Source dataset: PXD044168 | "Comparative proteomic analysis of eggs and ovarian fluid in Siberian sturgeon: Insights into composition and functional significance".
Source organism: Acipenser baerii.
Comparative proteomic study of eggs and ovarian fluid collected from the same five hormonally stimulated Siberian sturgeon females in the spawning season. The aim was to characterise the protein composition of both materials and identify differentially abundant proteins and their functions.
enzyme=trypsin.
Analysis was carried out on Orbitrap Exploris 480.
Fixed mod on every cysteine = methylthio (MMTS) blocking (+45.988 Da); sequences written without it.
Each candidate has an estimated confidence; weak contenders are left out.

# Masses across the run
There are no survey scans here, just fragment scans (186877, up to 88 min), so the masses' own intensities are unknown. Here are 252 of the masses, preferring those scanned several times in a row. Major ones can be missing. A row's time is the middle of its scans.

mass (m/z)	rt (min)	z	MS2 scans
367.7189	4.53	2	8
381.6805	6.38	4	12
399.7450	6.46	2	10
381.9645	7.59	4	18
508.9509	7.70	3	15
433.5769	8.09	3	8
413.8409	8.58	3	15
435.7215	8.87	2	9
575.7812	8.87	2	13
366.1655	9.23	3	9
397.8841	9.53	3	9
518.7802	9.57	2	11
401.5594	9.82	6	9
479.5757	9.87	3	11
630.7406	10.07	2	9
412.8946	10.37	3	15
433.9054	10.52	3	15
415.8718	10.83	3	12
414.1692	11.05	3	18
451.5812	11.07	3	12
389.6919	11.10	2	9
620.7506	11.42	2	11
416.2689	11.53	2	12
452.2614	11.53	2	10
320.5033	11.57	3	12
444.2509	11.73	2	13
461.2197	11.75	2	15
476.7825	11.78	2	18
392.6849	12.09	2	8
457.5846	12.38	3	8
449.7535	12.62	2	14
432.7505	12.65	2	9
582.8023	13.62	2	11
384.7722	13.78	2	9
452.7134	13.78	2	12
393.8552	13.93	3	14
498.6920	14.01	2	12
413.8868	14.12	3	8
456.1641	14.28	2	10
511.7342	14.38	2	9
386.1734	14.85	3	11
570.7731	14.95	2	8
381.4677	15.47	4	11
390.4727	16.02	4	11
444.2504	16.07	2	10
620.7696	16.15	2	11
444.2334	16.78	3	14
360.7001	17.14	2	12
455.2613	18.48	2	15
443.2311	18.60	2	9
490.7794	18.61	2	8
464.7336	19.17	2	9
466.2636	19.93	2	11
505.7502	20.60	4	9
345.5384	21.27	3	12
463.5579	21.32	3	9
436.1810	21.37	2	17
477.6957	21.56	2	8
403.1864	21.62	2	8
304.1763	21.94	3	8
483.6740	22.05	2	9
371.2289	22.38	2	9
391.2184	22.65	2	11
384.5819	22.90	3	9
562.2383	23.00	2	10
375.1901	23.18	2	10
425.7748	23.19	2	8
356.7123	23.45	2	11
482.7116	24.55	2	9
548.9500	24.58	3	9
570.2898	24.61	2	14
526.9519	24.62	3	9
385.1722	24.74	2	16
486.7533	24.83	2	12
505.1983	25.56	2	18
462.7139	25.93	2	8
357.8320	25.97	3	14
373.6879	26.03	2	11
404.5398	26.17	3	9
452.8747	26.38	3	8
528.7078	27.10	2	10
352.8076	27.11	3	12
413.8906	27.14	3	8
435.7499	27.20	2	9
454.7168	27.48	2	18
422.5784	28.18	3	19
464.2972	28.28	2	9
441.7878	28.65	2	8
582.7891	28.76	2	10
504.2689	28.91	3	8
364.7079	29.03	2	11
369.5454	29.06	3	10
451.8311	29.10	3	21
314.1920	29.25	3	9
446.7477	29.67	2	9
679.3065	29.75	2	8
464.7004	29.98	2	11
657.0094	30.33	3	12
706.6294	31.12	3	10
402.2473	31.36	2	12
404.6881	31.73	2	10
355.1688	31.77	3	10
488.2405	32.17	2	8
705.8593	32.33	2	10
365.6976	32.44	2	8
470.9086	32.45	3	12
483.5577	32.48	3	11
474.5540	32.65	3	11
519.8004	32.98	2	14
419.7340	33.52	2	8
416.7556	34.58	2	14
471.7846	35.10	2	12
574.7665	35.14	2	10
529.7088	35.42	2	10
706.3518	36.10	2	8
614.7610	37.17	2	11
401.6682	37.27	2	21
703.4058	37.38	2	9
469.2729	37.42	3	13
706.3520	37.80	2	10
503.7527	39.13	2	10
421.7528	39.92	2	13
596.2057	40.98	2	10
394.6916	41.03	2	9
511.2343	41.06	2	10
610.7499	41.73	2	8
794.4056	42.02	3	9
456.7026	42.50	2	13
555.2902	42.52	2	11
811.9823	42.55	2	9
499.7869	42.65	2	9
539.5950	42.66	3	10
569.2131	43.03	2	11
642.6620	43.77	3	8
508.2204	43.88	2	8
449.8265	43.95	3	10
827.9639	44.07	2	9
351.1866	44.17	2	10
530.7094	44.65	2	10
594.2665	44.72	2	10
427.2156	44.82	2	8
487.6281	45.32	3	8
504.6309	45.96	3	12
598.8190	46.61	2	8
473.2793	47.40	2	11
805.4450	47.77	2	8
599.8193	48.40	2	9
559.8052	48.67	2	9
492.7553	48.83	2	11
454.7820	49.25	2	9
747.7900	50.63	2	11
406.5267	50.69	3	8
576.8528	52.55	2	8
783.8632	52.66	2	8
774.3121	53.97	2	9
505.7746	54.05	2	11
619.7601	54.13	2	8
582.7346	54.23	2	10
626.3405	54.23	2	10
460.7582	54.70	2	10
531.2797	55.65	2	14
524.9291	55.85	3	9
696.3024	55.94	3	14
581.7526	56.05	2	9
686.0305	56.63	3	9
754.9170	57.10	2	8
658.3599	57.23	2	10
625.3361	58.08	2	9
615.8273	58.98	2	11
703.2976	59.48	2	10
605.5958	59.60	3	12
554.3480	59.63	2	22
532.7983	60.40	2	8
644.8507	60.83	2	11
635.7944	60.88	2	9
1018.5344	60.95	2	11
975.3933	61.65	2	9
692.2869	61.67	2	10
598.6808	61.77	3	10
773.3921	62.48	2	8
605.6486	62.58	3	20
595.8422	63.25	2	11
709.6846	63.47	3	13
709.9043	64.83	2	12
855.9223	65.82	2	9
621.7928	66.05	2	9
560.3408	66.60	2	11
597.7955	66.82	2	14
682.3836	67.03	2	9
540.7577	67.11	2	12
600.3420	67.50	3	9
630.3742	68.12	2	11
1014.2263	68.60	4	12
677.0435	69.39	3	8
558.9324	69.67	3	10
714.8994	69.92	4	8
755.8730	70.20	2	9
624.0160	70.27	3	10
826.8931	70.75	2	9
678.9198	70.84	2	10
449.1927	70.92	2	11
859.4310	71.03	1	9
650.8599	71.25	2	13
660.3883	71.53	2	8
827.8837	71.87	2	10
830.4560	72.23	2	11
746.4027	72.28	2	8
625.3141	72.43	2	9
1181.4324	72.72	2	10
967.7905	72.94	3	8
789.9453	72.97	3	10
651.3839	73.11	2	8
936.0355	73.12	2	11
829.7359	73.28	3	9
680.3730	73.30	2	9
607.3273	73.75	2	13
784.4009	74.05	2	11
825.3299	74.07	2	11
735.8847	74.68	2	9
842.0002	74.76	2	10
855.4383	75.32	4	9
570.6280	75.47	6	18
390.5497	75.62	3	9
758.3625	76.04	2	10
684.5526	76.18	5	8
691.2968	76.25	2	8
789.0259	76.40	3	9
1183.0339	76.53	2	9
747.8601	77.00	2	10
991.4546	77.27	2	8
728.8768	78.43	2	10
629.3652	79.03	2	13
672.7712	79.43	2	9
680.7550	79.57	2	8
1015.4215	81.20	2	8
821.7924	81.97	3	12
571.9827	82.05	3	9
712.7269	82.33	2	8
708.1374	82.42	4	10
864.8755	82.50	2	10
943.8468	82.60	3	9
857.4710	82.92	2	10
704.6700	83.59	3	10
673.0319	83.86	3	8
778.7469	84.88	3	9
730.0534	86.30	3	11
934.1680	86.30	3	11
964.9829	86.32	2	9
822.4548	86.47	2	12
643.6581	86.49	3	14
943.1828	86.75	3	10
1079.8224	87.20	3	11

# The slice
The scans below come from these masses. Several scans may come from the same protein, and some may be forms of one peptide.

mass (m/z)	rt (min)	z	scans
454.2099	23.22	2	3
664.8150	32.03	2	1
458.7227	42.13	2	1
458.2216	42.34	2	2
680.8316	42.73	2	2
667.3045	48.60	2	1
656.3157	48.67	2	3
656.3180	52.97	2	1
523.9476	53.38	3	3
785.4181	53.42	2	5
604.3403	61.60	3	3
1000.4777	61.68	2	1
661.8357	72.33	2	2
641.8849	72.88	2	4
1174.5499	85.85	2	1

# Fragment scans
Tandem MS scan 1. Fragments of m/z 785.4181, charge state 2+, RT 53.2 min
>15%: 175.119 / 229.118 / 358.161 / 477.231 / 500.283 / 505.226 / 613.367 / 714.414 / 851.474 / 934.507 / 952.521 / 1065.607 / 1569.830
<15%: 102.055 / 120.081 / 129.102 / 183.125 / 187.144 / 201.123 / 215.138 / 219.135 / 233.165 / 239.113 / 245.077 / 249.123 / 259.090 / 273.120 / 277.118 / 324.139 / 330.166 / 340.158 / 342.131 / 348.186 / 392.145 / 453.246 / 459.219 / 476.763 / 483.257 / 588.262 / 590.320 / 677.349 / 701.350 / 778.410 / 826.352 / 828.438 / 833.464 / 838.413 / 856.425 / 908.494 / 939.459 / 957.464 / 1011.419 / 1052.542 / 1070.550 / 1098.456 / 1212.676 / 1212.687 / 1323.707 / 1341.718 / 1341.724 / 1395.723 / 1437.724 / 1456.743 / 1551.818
Interpretation: LDEFITHTLPLDR
Estimated probability: 0.99
Peak annotations:
mz,ion
102.06,imm(E)
120.08,imm(F)
175.12,y1
187.14,int IT-28
201.12,a2
215.14,int IT
229.12,b2
239.11,int TH
245.08,int DE
249.12,int EF-28
273.12,y2-17
277.12,int EF
330.17,a3
358.16,b3
392.15,int DEF
453.25,int ITHT
476.76,y8^2+
477.23,a4
483.26,y4-17
500.28,y4
505.23,b4
613.37,y5
701.35,b6-18
714.41,y6
833.46,y7-18
838.41,b7-18
851.47,y7
856.43,b7
934.51,y8-18
939.46,b8-18
952.52,y8
957.46,b8
1052.54,b9-18
1065.61,y9
1070.55,b9
1212.68,y10
1323.71,y11-18
1341.72,y11
1395.72,b12
1456.74,y12
1569.83,prec

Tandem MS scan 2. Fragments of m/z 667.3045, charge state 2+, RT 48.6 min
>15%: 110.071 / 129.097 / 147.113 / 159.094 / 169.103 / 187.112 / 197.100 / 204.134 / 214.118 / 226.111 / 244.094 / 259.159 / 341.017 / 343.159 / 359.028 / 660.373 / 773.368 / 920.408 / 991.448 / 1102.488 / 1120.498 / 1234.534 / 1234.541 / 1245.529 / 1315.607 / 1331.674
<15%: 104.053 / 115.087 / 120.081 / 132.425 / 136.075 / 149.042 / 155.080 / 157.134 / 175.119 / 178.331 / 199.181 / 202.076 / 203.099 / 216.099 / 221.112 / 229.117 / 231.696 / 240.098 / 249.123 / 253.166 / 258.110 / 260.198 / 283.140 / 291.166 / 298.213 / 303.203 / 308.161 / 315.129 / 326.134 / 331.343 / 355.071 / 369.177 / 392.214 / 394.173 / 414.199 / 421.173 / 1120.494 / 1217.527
Interpretation: VNEAFDLMTSGK + a sodium ion in place of a proton (+21.982 Da) (site open)
Estimated probability: 0.90
Peak annotations:
mz,ion
104.05,imm(M)
120.08,imm(F)
147.11,y1
204.13,y2
214.12,b2
291.17,y3
315.13,int NEA
326.13,b3-17
343.16,b3
392.21,y4
414.20,b4
920.41,y8
991.45,y9
1102.49,y10-18
1120.49,y10
1234.54,y11

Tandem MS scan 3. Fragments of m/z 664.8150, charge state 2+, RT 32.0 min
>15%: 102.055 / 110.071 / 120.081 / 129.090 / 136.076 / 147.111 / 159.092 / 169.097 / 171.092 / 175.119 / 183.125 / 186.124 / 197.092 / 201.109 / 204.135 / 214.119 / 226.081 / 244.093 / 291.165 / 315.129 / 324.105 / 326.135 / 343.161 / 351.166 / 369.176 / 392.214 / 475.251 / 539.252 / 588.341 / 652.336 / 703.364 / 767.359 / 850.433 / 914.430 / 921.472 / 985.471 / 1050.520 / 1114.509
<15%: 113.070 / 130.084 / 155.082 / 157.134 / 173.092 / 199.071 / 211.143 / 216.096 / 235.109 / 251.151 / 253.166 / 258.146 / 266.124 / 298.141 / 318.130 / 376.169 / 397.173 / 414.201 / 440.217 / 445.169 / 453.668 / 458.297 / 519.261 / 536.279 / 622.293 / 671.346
Interpretation: VNEAFDLM[+15.9949]TSGK selected as M+1
Estimated probability: 0.99
Peak annotations:
mz,ion
102.06,imm(E)
120.08,imm(F)
130.08,y1-17
147.11,y1
186.12,a2
197.09,b2-17
204.14,y2
214.12,b2
216.10,int NE-28
226.08,int NE-18
244.09,int NE
291.17,y3
315.13,int NEA
326.14,b3-17
343.16,b3
392.21,y4
397.17,b4-17
414.20,b4
475.25,y5-64
539.25,y5
652.34,y6
703.36,y7-64
767.36,y7
850.43,y8-64
914.43,y8
921.47,y9-64
985.47,y9
1114.51,y10

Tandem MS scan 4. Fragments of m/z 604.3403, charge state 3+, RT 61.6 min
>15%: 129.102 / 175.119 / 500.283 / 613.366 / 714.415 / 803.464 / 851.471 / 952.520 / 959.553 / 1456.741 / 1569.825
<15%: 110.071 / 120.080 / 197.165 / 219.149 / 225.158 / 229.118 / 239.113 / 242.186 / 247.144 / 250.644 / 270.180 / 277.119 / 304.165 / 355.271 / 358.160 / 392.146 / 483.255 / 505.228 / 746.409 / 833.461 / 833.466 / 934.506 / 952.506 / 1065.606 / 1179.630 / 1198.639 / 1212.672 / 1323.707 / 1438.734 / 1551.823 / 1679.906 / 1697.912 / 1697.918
Relative to scan 1, this peptide measures about 241.18 Da heavier. The peaks in common include that scan's y4, y5, y6, y7, y8, y9, y10 and y12. Moved by the same mass: that scan's b4 to 746.41 (b6 here), b8 to 1198.64 (b10 here).
Interpretation: IKLDEFITHTLPLDR
Estimated probability: 0.99
Peak annotations:
mz,ion
110.07,imm(H)
120.08,imm(F)
175.12,y1
225.16,b2-17
229.12,int LD
239.11,int TH
242.19,b2
250.64,y4^2+
277.12,int EF
355.27,b3
358.16,int LDE
392.15,int DEF
483.26,y4-17
500.28,y4
505.23,int LDEF
613.37,y5
714.42,y6
746.41,b6
833.46,y7-18
851.47,y7
934.51,y8-18
952.52,y8
1065.61,y9
1198.64,b10
1212.67,y10
1323.71,y11-18
1438.73,y12-18
1456.74,y12
1551.82,y13-18
1569.83,y13
1679.91,y14-18
1697.92,y14

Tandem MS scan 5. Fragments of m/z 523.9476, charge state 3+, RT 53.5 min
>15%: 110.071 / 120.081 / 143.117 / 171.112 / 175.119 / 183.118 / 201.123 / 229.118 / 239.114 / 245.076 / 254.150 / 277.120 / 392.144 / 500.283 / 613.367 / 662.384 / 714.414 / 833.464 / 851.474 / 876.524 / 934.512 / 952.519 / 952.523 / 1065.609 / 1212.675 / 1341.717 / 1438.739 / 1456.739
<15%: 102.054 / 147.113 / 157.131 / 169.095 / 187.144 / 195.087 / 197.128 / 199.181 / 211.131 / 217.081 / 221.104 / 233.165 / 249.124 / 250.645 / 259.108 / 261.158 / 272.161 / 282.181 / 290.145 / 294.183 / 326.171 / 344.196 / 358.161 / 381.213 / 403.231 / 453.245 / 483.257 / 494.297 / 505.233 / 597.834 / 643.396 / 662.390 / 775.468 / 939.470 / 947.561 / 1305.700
Same neutral mass as scan 1, at another charge and at about the same time. Shared peaks include that scan's y5, y6, y7, y8, y9, y10, y11 and y12.
Interpretation: LDEFITHTLPLDR
Estimated probability: 0.99
Peak annotations:
mz,ion
102.05,imm(E)
110.07,imm(H)
120.08,imm(F)
175.12,y1
201.12,a2
217.08,int DE-28
221.10,int TH-18
229.12,b2
233.17,int FI-28
239.11,int TH
245.08,int DE
249.12,int EF-28
250.65,y4^2+
259.11,int EF-18
261.16,int FI
277.12,int EF
290.15,y2
326.17,int PLD
358.16,b3
392.14,int DEF
403.23,y3
453.25,int ITHT
483.26,y4-17
500.28,y4
505.23,b4
597.83,y10-18^2+
613.37,y5
714.41,y6
833.46,y7-18
851.47,y7
934.51,y8-18
952.52,y8
1065.61,y9
1212.68,y10
1341.72,y11
1438.74,y12-18
1456.74,y12
Likely also present: VATLPAISFK (2+, m/z 523.82): y1 147.11, b2 171.11, b3 272.16, y2 294.18, y3 381.21, y4 494.30, y6 662.39, y7 775.47, y8 876.52, y9 947.56

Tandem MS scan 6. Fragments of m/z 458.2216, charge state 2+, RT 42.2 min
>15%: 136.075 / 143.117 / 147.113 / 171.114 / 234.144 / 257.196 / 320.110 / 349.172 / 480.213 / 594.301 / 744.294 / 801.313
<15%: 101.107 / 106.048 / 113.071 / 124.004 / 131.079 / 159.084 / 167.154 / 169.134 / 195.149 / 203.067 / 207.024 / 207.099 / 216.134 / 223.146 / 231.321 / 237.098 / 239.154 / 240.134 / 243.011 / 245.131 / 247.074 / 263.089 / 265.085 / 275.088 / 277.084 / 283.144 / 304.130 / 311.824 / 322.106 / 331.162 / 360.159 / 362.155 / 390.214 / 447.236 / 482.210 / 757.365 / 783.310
Interpretation: GTYFGGWK
Estimated probability: 0.90
Peak annotations:
mz,ion
101.11,imm(K)
131.08,a2
136.08,imm(Y)
147.11,y1
304.13,b3-18
390.21,y3
447.24,y4
594.30,y5
757.37,y6

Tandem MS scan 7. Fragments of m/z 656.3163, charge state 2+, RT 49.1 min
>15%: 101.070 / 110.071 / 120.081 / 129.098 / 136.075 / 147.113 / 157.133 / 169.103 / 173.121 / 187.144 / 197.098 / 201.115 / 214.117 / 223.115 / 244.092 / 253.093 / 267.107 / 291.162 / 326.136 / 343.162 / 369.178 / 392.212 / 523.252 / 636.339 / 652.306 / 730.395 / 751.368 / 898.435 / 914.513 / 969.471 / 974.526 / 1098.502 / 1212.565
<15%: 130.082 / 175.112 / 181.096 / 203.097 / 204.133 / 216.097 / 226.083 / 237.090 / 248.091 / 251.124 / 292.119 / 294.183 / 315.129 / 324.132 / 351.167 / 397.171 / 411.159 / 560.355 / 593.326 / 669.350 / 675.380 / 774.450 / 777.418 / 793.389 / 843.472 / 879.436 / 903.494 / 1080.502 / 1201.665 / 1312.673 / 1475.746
Against scan 2, this peptide measures about 21.98 Da lighter. The peaks in common include scan 2's b2, b3, y1, y2, y3 and y4. Shifted by that mass: scan 2's y8 to 898.44, y9 to 969.47, y10 to 1098.50, y11 to 1212.57.
Interpretation: VNEAFDLMTSGK
Estimated probability: 0.99
Peak annotations:
mz,ion
120.08,imm(F)
147.11,y1
204.13,y2
214.12,b2
216.10,int NE-28
226.08,int NE-18
244.09,int NE
291.16,y3
315.13,int NEA
326.14,b3-17
343.16,b3
392.21,y4
397.17,b4-17
523.25,y5
636.34,y6
751.37,y7
898.44,y8
969.47,y9
1080.50,y10-18
1098.50,y10
1212.57,y11

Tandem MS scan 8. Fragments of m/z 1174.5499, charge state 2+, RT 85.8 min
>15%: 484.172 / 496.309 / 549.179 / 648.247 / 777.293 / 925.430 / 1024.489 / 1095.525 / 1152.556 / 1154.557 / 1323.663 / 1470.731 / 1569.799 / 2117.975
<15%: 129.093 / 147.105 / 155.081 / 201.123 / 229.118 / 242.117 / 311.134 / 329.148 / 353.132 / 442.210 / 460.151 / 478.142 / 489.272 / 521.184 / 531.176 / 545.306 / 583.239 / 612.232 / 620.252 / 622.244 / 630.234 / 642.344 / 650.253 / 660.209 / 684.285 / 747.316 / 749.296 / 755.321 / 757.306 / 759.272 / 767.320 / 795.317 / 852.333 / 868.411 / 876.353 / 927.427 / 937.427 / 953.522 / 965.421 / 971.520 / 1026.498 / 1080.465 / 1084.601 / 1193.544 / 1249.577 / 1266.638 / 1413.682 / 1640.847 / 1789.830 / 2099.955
Interpretation: VEPGSSCAVFGLGAVGLATVMGCK selected as M+3
Estimated probability: 0.99
Peak annotations:
mz,ion
201.12,a2
229.12,b2
329.15,int PGSS
353.13,y3
478.14,int PGSSC
484.17,y4
549.18,int PGSSCA
583.24,y5
684.29,y6
749.30,a8
755.32,y7
759.27,b8-18
777.29,b8
868.41,y8
876.35,b9
925.43,y9
1024.49,y10
1080.47,b11
1095.53,y11
1152.56,y12
1193.54,b12
2099.96,y22-17

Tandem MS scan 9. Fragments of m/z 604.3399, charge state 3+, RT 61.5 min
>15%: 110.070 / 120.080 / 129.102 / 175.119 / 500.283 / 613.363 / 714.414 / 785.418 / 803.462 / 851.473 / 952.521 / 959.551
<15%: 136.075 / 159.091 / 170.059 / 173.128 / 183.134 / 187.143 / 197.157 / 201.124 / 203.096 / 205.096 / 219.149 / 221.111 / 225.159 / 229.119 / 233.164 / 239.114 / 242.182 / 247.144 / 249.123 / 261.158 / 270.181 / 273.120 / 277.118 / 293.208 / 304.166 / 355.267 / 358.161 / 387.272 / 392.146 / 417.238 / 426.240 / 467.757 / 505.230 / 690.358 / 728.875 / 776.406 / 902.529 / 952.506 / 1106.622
The same precursor as scan 4 and at about the same time. Shared peaks include that scan's b3, y1, y4, y5, y6, y7 and y8.
Interpretation: IKLDEFITHTLPLDR
Estimated probability: 0.99
Peak annotations:
mz,ion
110.07,imm(H)
120.08,imm(F)
175.12,y1
201.12,int LD-28
225.16,b2-17
229.12,int LD
233.16,int FI-28
239.11,int TH
249.12,int EF-28
261.16,int FI
273.12,y2-17
277.12,int EF
355.27,b3
358.16,int LDE
392.15,int DEF
417.24,y7-18^2+
426.24,y7^2+
467.76,y8-18^2+
500.28,y4
505.23,int LDEF
613.36,y5
714.41,y6
728.88,y12^2+
776.41,y13-18^2+
785.42,y13^2+
851.47,y7
952.52,y8
Likely also present: VFGVSTLDIVR (2+, m/z 603.35): b2 247.14, b3 304.17, y3 387.27, y7 803.46, y8 902.53, y9 959.55, y10 1106.62

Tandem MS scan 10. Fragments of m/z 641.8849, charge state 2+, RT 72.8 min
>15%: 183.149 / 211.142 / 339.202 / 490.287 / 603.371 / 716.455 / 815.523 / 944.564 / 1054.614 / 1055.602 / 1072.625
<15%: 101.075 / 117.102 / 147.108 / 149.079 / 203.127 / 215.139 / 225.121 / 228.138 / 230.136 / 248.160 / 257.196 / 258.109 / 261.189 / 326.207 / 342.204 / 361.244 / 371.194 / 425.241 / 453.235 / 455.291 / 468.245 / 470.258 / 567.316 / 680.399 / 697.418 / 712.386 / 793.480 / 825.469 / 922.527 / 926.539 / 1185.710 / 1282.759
Interpretation: PIQEVLIELTK
Estimated probability: 0.99
Peak annotations:
mz,ion
183.15,a2
211.14,b2
215.14,int LT
248.16,y2
258.11,int QE
339.20,b3
342.20,int EVL
361.24,y3
371.19,int IQE
468.25,b4
470.26,int IQEV
490.29,y4
567.32,b5
603.37,y5
680.40,b6
716.46,y6
793.48,b7
815.52,y7
922.53,b8
944.56,y8
1054.61,y9-18
1055.60,y9-17
1072.63,y9
1185.71,y10
1282.76,prec

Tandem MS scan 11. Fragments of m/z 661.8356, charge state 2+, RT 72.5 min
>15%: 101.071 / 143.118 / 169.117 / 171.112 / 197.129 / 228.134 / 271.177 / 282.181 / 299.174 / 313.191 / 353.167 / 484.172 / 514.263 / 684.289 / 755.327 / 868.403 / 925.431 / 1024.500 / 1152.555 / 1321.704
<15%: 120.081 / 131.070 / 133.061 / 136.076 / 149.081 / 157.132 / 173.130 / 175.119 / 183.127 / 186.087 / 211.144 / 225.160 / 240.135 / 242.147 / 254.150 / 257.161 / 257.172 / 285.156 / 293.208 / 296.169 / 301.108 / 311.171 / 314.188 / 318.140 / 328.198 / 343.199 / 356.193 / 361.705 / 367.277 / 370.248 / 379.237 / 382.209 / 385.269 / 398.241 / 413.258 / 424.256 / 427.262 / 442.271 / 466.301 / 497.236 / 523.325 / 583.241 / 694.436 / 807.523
Interpretation: GLGAVGLATVMGCK
Estimated probability: 0.99
Peak annotations:
mz,ion
143.12,a2
171.11,b2
228.13,b3
271.18,a4
285.16,int GAVG
299.17,b4
343.20,int GLAT
370.25,a5
398.24,b5
484.17,y4
583.24,y5
684.29,y6
755.33,y7
868.40,y8
925.43,y9
1024.50,y10
1152.56,y12

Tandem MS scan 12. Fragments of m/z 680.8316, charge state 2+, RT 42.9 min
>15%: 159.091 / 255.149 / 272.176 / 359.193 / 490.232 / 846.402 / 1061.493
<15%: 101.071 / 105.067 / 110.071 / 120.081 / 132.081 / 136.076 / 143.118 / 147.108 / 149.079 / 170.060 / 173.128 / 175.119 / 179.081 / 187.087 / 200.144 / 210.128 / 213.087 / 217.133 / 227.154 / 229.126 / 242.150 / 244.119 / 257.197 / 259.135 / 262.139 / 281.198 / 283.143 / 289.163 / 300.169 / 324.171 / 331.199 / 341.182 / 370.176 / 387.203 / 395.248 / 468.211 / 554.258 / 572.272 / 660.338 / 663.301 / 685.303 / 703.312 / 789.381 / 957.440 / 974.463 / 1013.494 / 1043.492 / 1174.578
Interpretation: WISQGEGLMPDK
Estimated probability: 0.99
Peak annotations:
mz,ion
101.07,imm(Q)
159.09,imm(W)
213.09,int PD
262.14,y2
272.18,a2
300.17,b2
341.18,y3-18
359.19,y3
387.20,b3
490.23,y4
660.34,y6
789.38,y7
846.40,y8
957.44,y9-17
974.46,y9
1061.49,y10
1174.58,y11

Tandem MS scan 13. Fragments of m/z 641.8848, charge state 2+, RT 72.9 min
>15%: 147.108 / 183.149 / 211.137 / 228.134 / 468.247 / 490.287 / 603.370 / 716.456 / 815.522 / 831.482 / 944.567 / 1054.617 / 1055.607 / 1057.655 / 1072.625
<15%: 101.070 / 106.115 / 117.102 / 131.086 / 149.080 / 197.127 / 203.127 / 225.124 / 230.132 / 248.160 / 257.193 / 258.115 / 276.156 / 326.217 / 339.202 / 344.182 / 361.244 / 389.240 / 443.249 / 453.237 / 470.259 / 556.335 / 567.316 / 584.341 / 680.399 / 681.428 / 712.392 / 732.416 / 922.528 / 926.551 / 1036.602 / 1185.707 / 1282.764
Same precursor as scan 10 and at about the same time. Shared peaks include scan 10's y3, y4, y5, y6, y7, y8, y9 and y10.
Interpretation: PIQEVLIELTK
Estimated probability: 0.99
Peak annotations:
mz,ion
101.07,imm(Q)
183.15,a2
248.16,y2
339.20,b3
344.18,int ELT
361.24,y3
468.25,b4
470.26,int IQEV
490.29,y4
567.32,b5
603.37,y5
680.40,b6
716.46,y6
815.52,y7
922.53,b8
926.55,y8-18
944.57,y8
1054.62,y9-18
1055.61,y9-17
1072.63,y9
1185.71,y10
1282.76,prec

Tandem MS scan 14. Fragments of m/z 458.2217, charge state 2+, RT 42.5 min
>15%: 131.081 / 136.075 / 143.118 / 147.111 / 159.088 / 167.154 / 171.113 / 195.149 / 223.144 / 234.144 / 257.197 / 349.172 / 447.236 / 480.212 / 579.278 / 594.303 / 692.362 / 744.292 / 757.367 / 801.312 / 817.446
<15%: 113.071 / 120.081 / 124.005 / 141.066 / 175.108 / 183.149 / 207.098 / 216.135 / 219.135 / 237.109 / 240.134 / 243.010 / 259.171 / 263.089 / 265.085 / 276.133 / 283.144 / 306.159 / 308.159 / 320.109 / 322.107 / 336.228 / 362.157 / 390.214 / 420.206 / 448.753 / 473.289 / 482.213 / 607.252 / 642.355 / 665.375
Same precursor as scan 6 and at about the same time. The peaks in common include scan 6's y1, y3, y4, y5 and y6.
Interpretation: GTYFGGWK
Estimated probability: 0.85
Peak annotations:
mz,ion
120.08,imm(F)
131.08,a2
136.08,imm(Y)
141.07,b2-18
147.11,y1
390.21,y3
447.24,y4
594.30,y5
757.37,y6

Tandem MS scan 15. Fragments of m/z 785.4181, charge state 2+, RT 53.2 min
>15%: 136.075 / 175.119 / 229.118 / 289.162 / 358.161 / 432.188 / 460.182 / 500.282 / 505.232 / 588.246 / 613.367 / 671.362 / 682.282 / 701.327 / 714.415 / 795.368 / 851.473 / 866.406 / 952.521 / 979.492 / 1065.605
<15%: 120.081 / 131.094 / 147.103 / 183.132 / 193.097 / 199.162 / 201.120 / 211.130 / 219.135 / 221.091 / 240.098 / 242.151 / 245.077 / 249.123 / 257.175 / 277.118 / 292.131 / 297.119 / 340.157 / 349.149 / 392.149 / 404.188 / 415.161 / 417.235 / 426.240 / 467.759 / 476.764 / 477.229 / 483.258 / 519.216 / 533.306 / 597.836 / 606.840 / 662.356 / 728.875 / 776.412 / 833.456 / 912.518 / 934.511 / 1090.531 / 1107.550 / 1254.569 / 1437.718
Same precursor as scan 1 and at about the same time. The peaks in common include that scan's y1, y4, y5, y6, y7, y8, y8^2+ and y9.
Interpretation: LDEFITHTLPLDR
Estimated probability: 0.99
Peak annotations:
mz,ion
120.08,imm(F)
175.12,y1
229.12,b2
245.08,int DE
249.12,int EF-28
277.12,int EF
358.16,b3
417.24,y7-18^2+
426.24,y7^2+
467.76,y8-18^2+
476.76,y8^2+
483.26,y4-17
500.28,y4
505.23,b4
533.31,y9^2+
597.84,y10-18^2+
606.84,y10^2+
613.37,y5
662.36,y11-18^2+
671.36,y11^2+
714.42,y6
728.88,y12^2+
776.41,prec-18^2+
833.46,y7-18
851.47,y7
934.51,y8-18
952.52,y8
1065.61,y9

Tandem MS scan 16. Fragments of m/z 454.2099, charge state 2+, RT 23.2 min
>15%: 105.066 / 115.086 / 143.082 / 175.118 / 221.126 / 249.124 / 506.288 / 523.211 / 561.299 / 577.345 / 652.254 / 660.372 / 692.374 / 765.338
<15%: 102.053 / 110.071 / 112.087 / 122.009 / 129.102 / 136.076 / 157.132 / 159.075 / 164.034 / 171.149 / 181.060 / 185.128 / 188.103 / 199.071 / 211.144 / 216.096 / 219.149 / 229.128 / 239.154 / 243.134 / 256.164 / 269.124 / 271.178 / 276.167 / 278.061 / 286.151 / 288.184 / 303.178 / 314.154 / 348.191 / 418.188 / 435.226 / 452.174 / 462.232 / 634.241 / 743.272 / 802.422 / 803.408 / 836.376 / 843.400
Interpretation: AALEACQR
Estimated probability: 0.99
Peak annotations:
mz,ion
112.09,imm(R-17)
115.09,a2
143.08,b2
157.13,int AL-28
175.12,y1
185.13,int AL
243.13,int LE
256.16,b3
278.06,int CQ
286.15,y2-17
303.18,y2
452.17,y3
523.21,y4
634.24,y5-18
652.25,y5
765.34,y6
836.38,y7
Likely also present: TFVVGETR (2+, m/z 454.75): b2 249.12, y2 276.17, b3 348.19, y4 462.23, y5 561.30, y6 660.37

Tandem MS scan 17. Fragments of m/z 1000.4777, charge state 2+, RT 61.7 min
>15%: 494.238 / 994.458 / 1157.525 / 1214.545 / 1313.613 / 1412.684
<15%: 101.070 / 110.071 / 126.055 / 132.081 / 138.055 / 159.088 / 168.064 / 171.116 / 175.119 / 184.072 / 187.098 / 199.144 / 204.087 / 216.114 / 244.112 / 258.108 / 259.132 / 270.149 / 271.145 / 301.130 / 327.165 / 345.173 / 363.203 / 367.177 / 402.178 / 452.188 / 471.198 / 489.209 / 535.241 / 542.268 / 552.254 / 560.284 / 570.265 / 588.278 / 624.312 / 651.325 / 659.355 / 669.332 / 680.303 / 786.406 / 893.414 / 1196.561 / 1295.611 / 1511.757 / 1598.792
Interpretation: GWGTSVVVGYTNVADMSTR
Estimated probability: 0.99
Peak annotations:
mz,ion
175.12,y1
199.14,int VV
216.11,a2
301.13,b3
363.20,y3
402.18,b4
471.20,b5-18
489.21,b5
494.24,y4
560.28,a6
570.27,b6-18
588.28,b6
669.33,b7-18
680.30,y6
893.41,y8
994.46,y9
1157.53,y10
1214.55,y11
1295.61,y12-18
1313.61,y12
1412.68,y13
1511.76,y14
1598.79,y15

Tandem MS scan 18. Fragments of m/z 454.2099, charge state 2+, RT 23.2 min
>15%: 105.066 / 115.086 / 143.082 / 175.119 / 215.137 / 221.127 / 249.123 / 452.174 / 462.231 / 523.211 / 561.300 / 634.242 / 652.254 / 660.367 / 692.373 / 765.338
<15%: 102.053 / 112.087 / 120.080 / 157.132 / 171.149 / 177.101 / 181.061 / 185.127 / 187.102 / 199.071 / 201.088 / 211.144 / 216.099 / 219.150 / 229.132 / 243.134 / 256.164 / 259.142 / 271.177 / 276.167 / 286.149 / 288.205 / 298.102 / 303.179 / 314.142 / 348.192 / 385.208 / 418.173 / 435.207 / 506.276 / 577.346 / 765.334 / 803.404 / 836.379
Same precursor as scan 16 and at about the same time. Shared peaks include that scan's b3, y1, y2, y3, y4, y5, y6 and y7.
Interpretation: AALEACQR
Estimated probability: 0.99
Peak annotations:
mz,ion
112.09,imm(R-17)
115.09,a2
143.08,b2
157.13,int AL-28
175.12,y1
185.13,int AL
201.09,int EA
243.13,int LE
256.16,b3
286.15,y2-17
303.18,y2
385.21,b4
452.17,y3
523.21,y4
634.24,y5-18
652.25,y5
765.34,y6
836.38,y7
Likely also present: TFVVGETR (2+, m/z 454.75): b2 249.12, y2 276.17, b3 348.19, y4 462.23, y5 561.30, y6 660.37

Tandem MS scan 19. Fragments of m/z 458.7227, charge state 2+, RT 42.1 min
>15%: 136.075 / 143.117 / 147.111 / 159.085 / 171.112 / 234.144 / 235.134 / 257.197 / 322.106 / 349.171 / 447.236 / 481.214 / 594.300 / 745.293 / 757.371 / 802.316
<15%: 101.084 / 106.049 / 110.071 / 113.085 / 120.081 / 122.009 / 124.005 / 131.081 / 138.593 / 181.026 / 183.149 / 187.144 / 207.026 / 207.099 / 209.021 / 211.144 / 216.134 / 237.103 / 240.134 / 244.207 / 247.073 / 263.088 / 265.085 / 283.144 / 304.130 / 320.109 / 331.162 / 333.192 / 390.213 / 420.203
Interpretation: GTYFGGWK selected as M+1
Estimated probability: 0.99
Peak annotations:
mz,ion
120.08,imm(F)
131.08,a2
136.08,imm(Y)
147.11,y1
304.13,b3-18
333.19,y2
390.21,y3
447.24,y4
594.30,y5
757.37,y6

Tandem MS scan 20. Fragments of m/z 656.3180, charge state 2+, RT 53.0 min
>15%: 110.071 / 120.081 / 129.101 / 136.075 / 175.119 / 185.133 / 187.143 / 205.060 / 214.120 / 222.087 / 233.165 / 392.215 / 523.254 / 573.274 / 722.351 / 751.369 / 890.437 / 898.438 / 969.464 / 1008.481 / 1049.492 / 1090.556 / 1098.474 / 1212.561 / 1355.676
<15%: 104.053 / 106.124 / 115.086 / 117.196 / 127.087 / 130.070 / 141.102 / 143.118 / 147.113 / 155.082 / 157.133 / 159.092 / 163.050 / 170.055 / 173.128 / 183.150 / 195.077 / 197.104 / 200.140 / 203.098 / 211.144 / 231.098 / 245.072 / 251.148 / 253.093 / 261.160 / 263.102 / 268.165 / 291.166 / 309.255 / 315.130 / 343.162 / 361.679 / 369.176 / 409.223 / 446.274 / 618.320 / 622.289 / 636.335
The same precursor as scan 7, but 4 min later. Shared peaks include that scan's y3, y4, y5, y6, y7, y8, y9 and y11.
Interpretation: VNEAFDLMTSGK
Estimated probability: 0.99
Peak annotations:
mz,ion
104.05,imm(M)
120.08,imm(F)
147.11,y1
214.12,b2
291.17,y3
315.13,int NEA
343.16,b3
392.22,y4
523.25,y5
618.32,y6-18
636.34,y6
751.37,y7
898.44,y8
969.46,y9
1212.56,y11

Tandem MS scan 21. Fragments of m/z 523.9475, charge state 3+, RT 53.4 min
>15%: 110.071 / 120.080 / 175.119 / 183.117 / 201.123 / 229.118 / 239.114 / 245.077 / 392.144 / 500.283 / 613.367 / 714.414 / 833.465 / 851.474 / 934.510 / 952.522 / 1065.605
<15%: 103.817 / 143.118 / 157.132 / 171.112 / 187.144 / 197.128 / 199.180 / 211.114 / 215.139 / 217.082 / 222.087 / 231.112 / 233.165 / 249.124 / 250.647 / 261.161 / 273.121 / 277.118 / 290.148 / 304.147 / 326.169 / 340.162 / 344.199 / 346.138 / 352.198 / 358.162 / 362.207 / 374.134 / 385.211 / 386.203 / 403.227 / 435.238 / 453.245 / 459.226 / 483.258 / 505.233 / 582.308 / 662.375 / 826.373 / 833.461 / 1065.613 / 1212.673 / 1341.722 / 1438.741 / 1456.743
The same precursor as scan 5 and at about the same time. Recurring here: scan 5's y5, y6, y7, y8, y9, y10, y11 and y12.
Interpretation: LDEFITHTLPLDR
Estimated probability: 0.99
Peak annotations:
mz,ion
110.07,imm(H)
120.08,imm(F)
175.12,y1
187.14,int IT-28
197.13,int IT-18
201.12,a2
215.14,int IT
217.08,int DE-28
229.12,b2
233.17,int FI-28
239.11,int TH
245.08,int DE
249.12,int EF-28
250.65,y4^2+
261.16,int FI
273.12,y2-17
277.12,int EF
290.15,y2
326.17,int PLD
340.16,int THT
344.20,int FIT-18
352.20,int ITH
358.16,b3
362.21,int FIT
374.13,int DEF-18
386.20,y3-17
392.14,int DEF
403.23,y3
453.25,int ITHT
483.26,y4-17
500.28,y4
505.23,b4
613.37,y5
714.41,y6
833.46,y7-18
851.47,y7
934.51,y8-18
952.52,y8
1065.61,y9
1212.67,y10
1341.72,y11
1438.74,y12-18
1456.74,y12

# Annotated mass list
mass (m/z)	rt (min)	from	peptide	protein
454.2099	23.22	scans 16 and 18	AALEACQR	S-(hydroxymethyl)glutathione dehydrogenase (A0AAD8LV31)
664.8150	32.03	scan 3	VNEAFDLM[+15.9949]TSGK selected as M+1	S-(hydroxymethyl)glutathione dehydrogenase (A0AAD8LV31)
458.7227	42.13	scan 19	GTYFGGWK selected as M+1	S-(hydroxymethyl)glutathione dehydrogenase (A0AAD8LV31)
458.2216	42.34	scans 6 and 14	GTYFGGWK	S-(hydroxymethyl)glutathione dehydrogenase (A0AAD8LV31)
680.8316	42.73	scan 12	WISQGEGLMPDK	S-(hydroxymethyl)glutathione dehydrogenase (A0AAD8LV31)
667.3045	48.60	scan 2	VNEAFDLMTSGK and a sodium ion in place of a proton (+21.982 Da), position not fixed by the fragments	S-(hydroxymethyl)glutathione dehydrogenase (A0AAD8LV31)
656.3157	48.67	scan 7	VNEAFDLMTSGK	S-(hydroxymethyl)glutathione dehydrogenase (A0AAD8LV31)
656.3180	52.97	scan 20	VNEAFDLMTSGK	S-(hydroxymethyl)glutathione dehydrogenase (A0AAD8LV31)
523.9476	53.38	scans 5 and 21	LDEFITHTLPLDR	S-(hydroxymethyl)glutathione dehydrogenase (A0AAD8LV31)
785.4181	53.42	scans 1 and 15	LDEFITHTLPLDR	S-(hydroxymethyl)glutathione dehydrogenase (A0AAD8LV31)
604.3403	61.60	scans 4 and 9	IKLDEFITHTLPLDR	S-(hydroxymethyl)glutathione dehydrogenase (A0AAD8LV31)
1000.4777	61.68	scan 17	GWGTSVVVGYTNVADMSTR	S-(hydroxymethyl)glutathione dehydrogenase (A0AAD8LV31)
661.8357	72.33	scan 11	GLGAVGLATVMGCK	S-(hydroxymethyl)glutathione dehydrogenase (A0AAD8LV31)
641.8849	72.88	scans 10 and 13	PIQEVLIELTK	S-(hydroxymethyl)glutathione dehydrogenase (A0AAD8LV31)
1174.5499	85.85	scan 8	VEPGSSCAVFGLGAVGLATVMGCK selected as M+3	S-(hydroxymethyl)glutathione dehydrogenase (A0AAD8LV31)

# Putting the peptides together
- Scans 1, 2, 3, 4, 5, 6, 7, 8, 9, 10, 11, 12, 13, 14, 15, 16, 17, 18, 19, 20 and 21: 10 peptides of S-(hydroxymethyl)glutathione dehydrogenase (AOXY_G467, A0AAD8LV31, Acipenser oxyrinchus). These scans cover residues 113-124, 187-210, 247-257, 275-301, 313-320 and 337-363 of its 371 residues.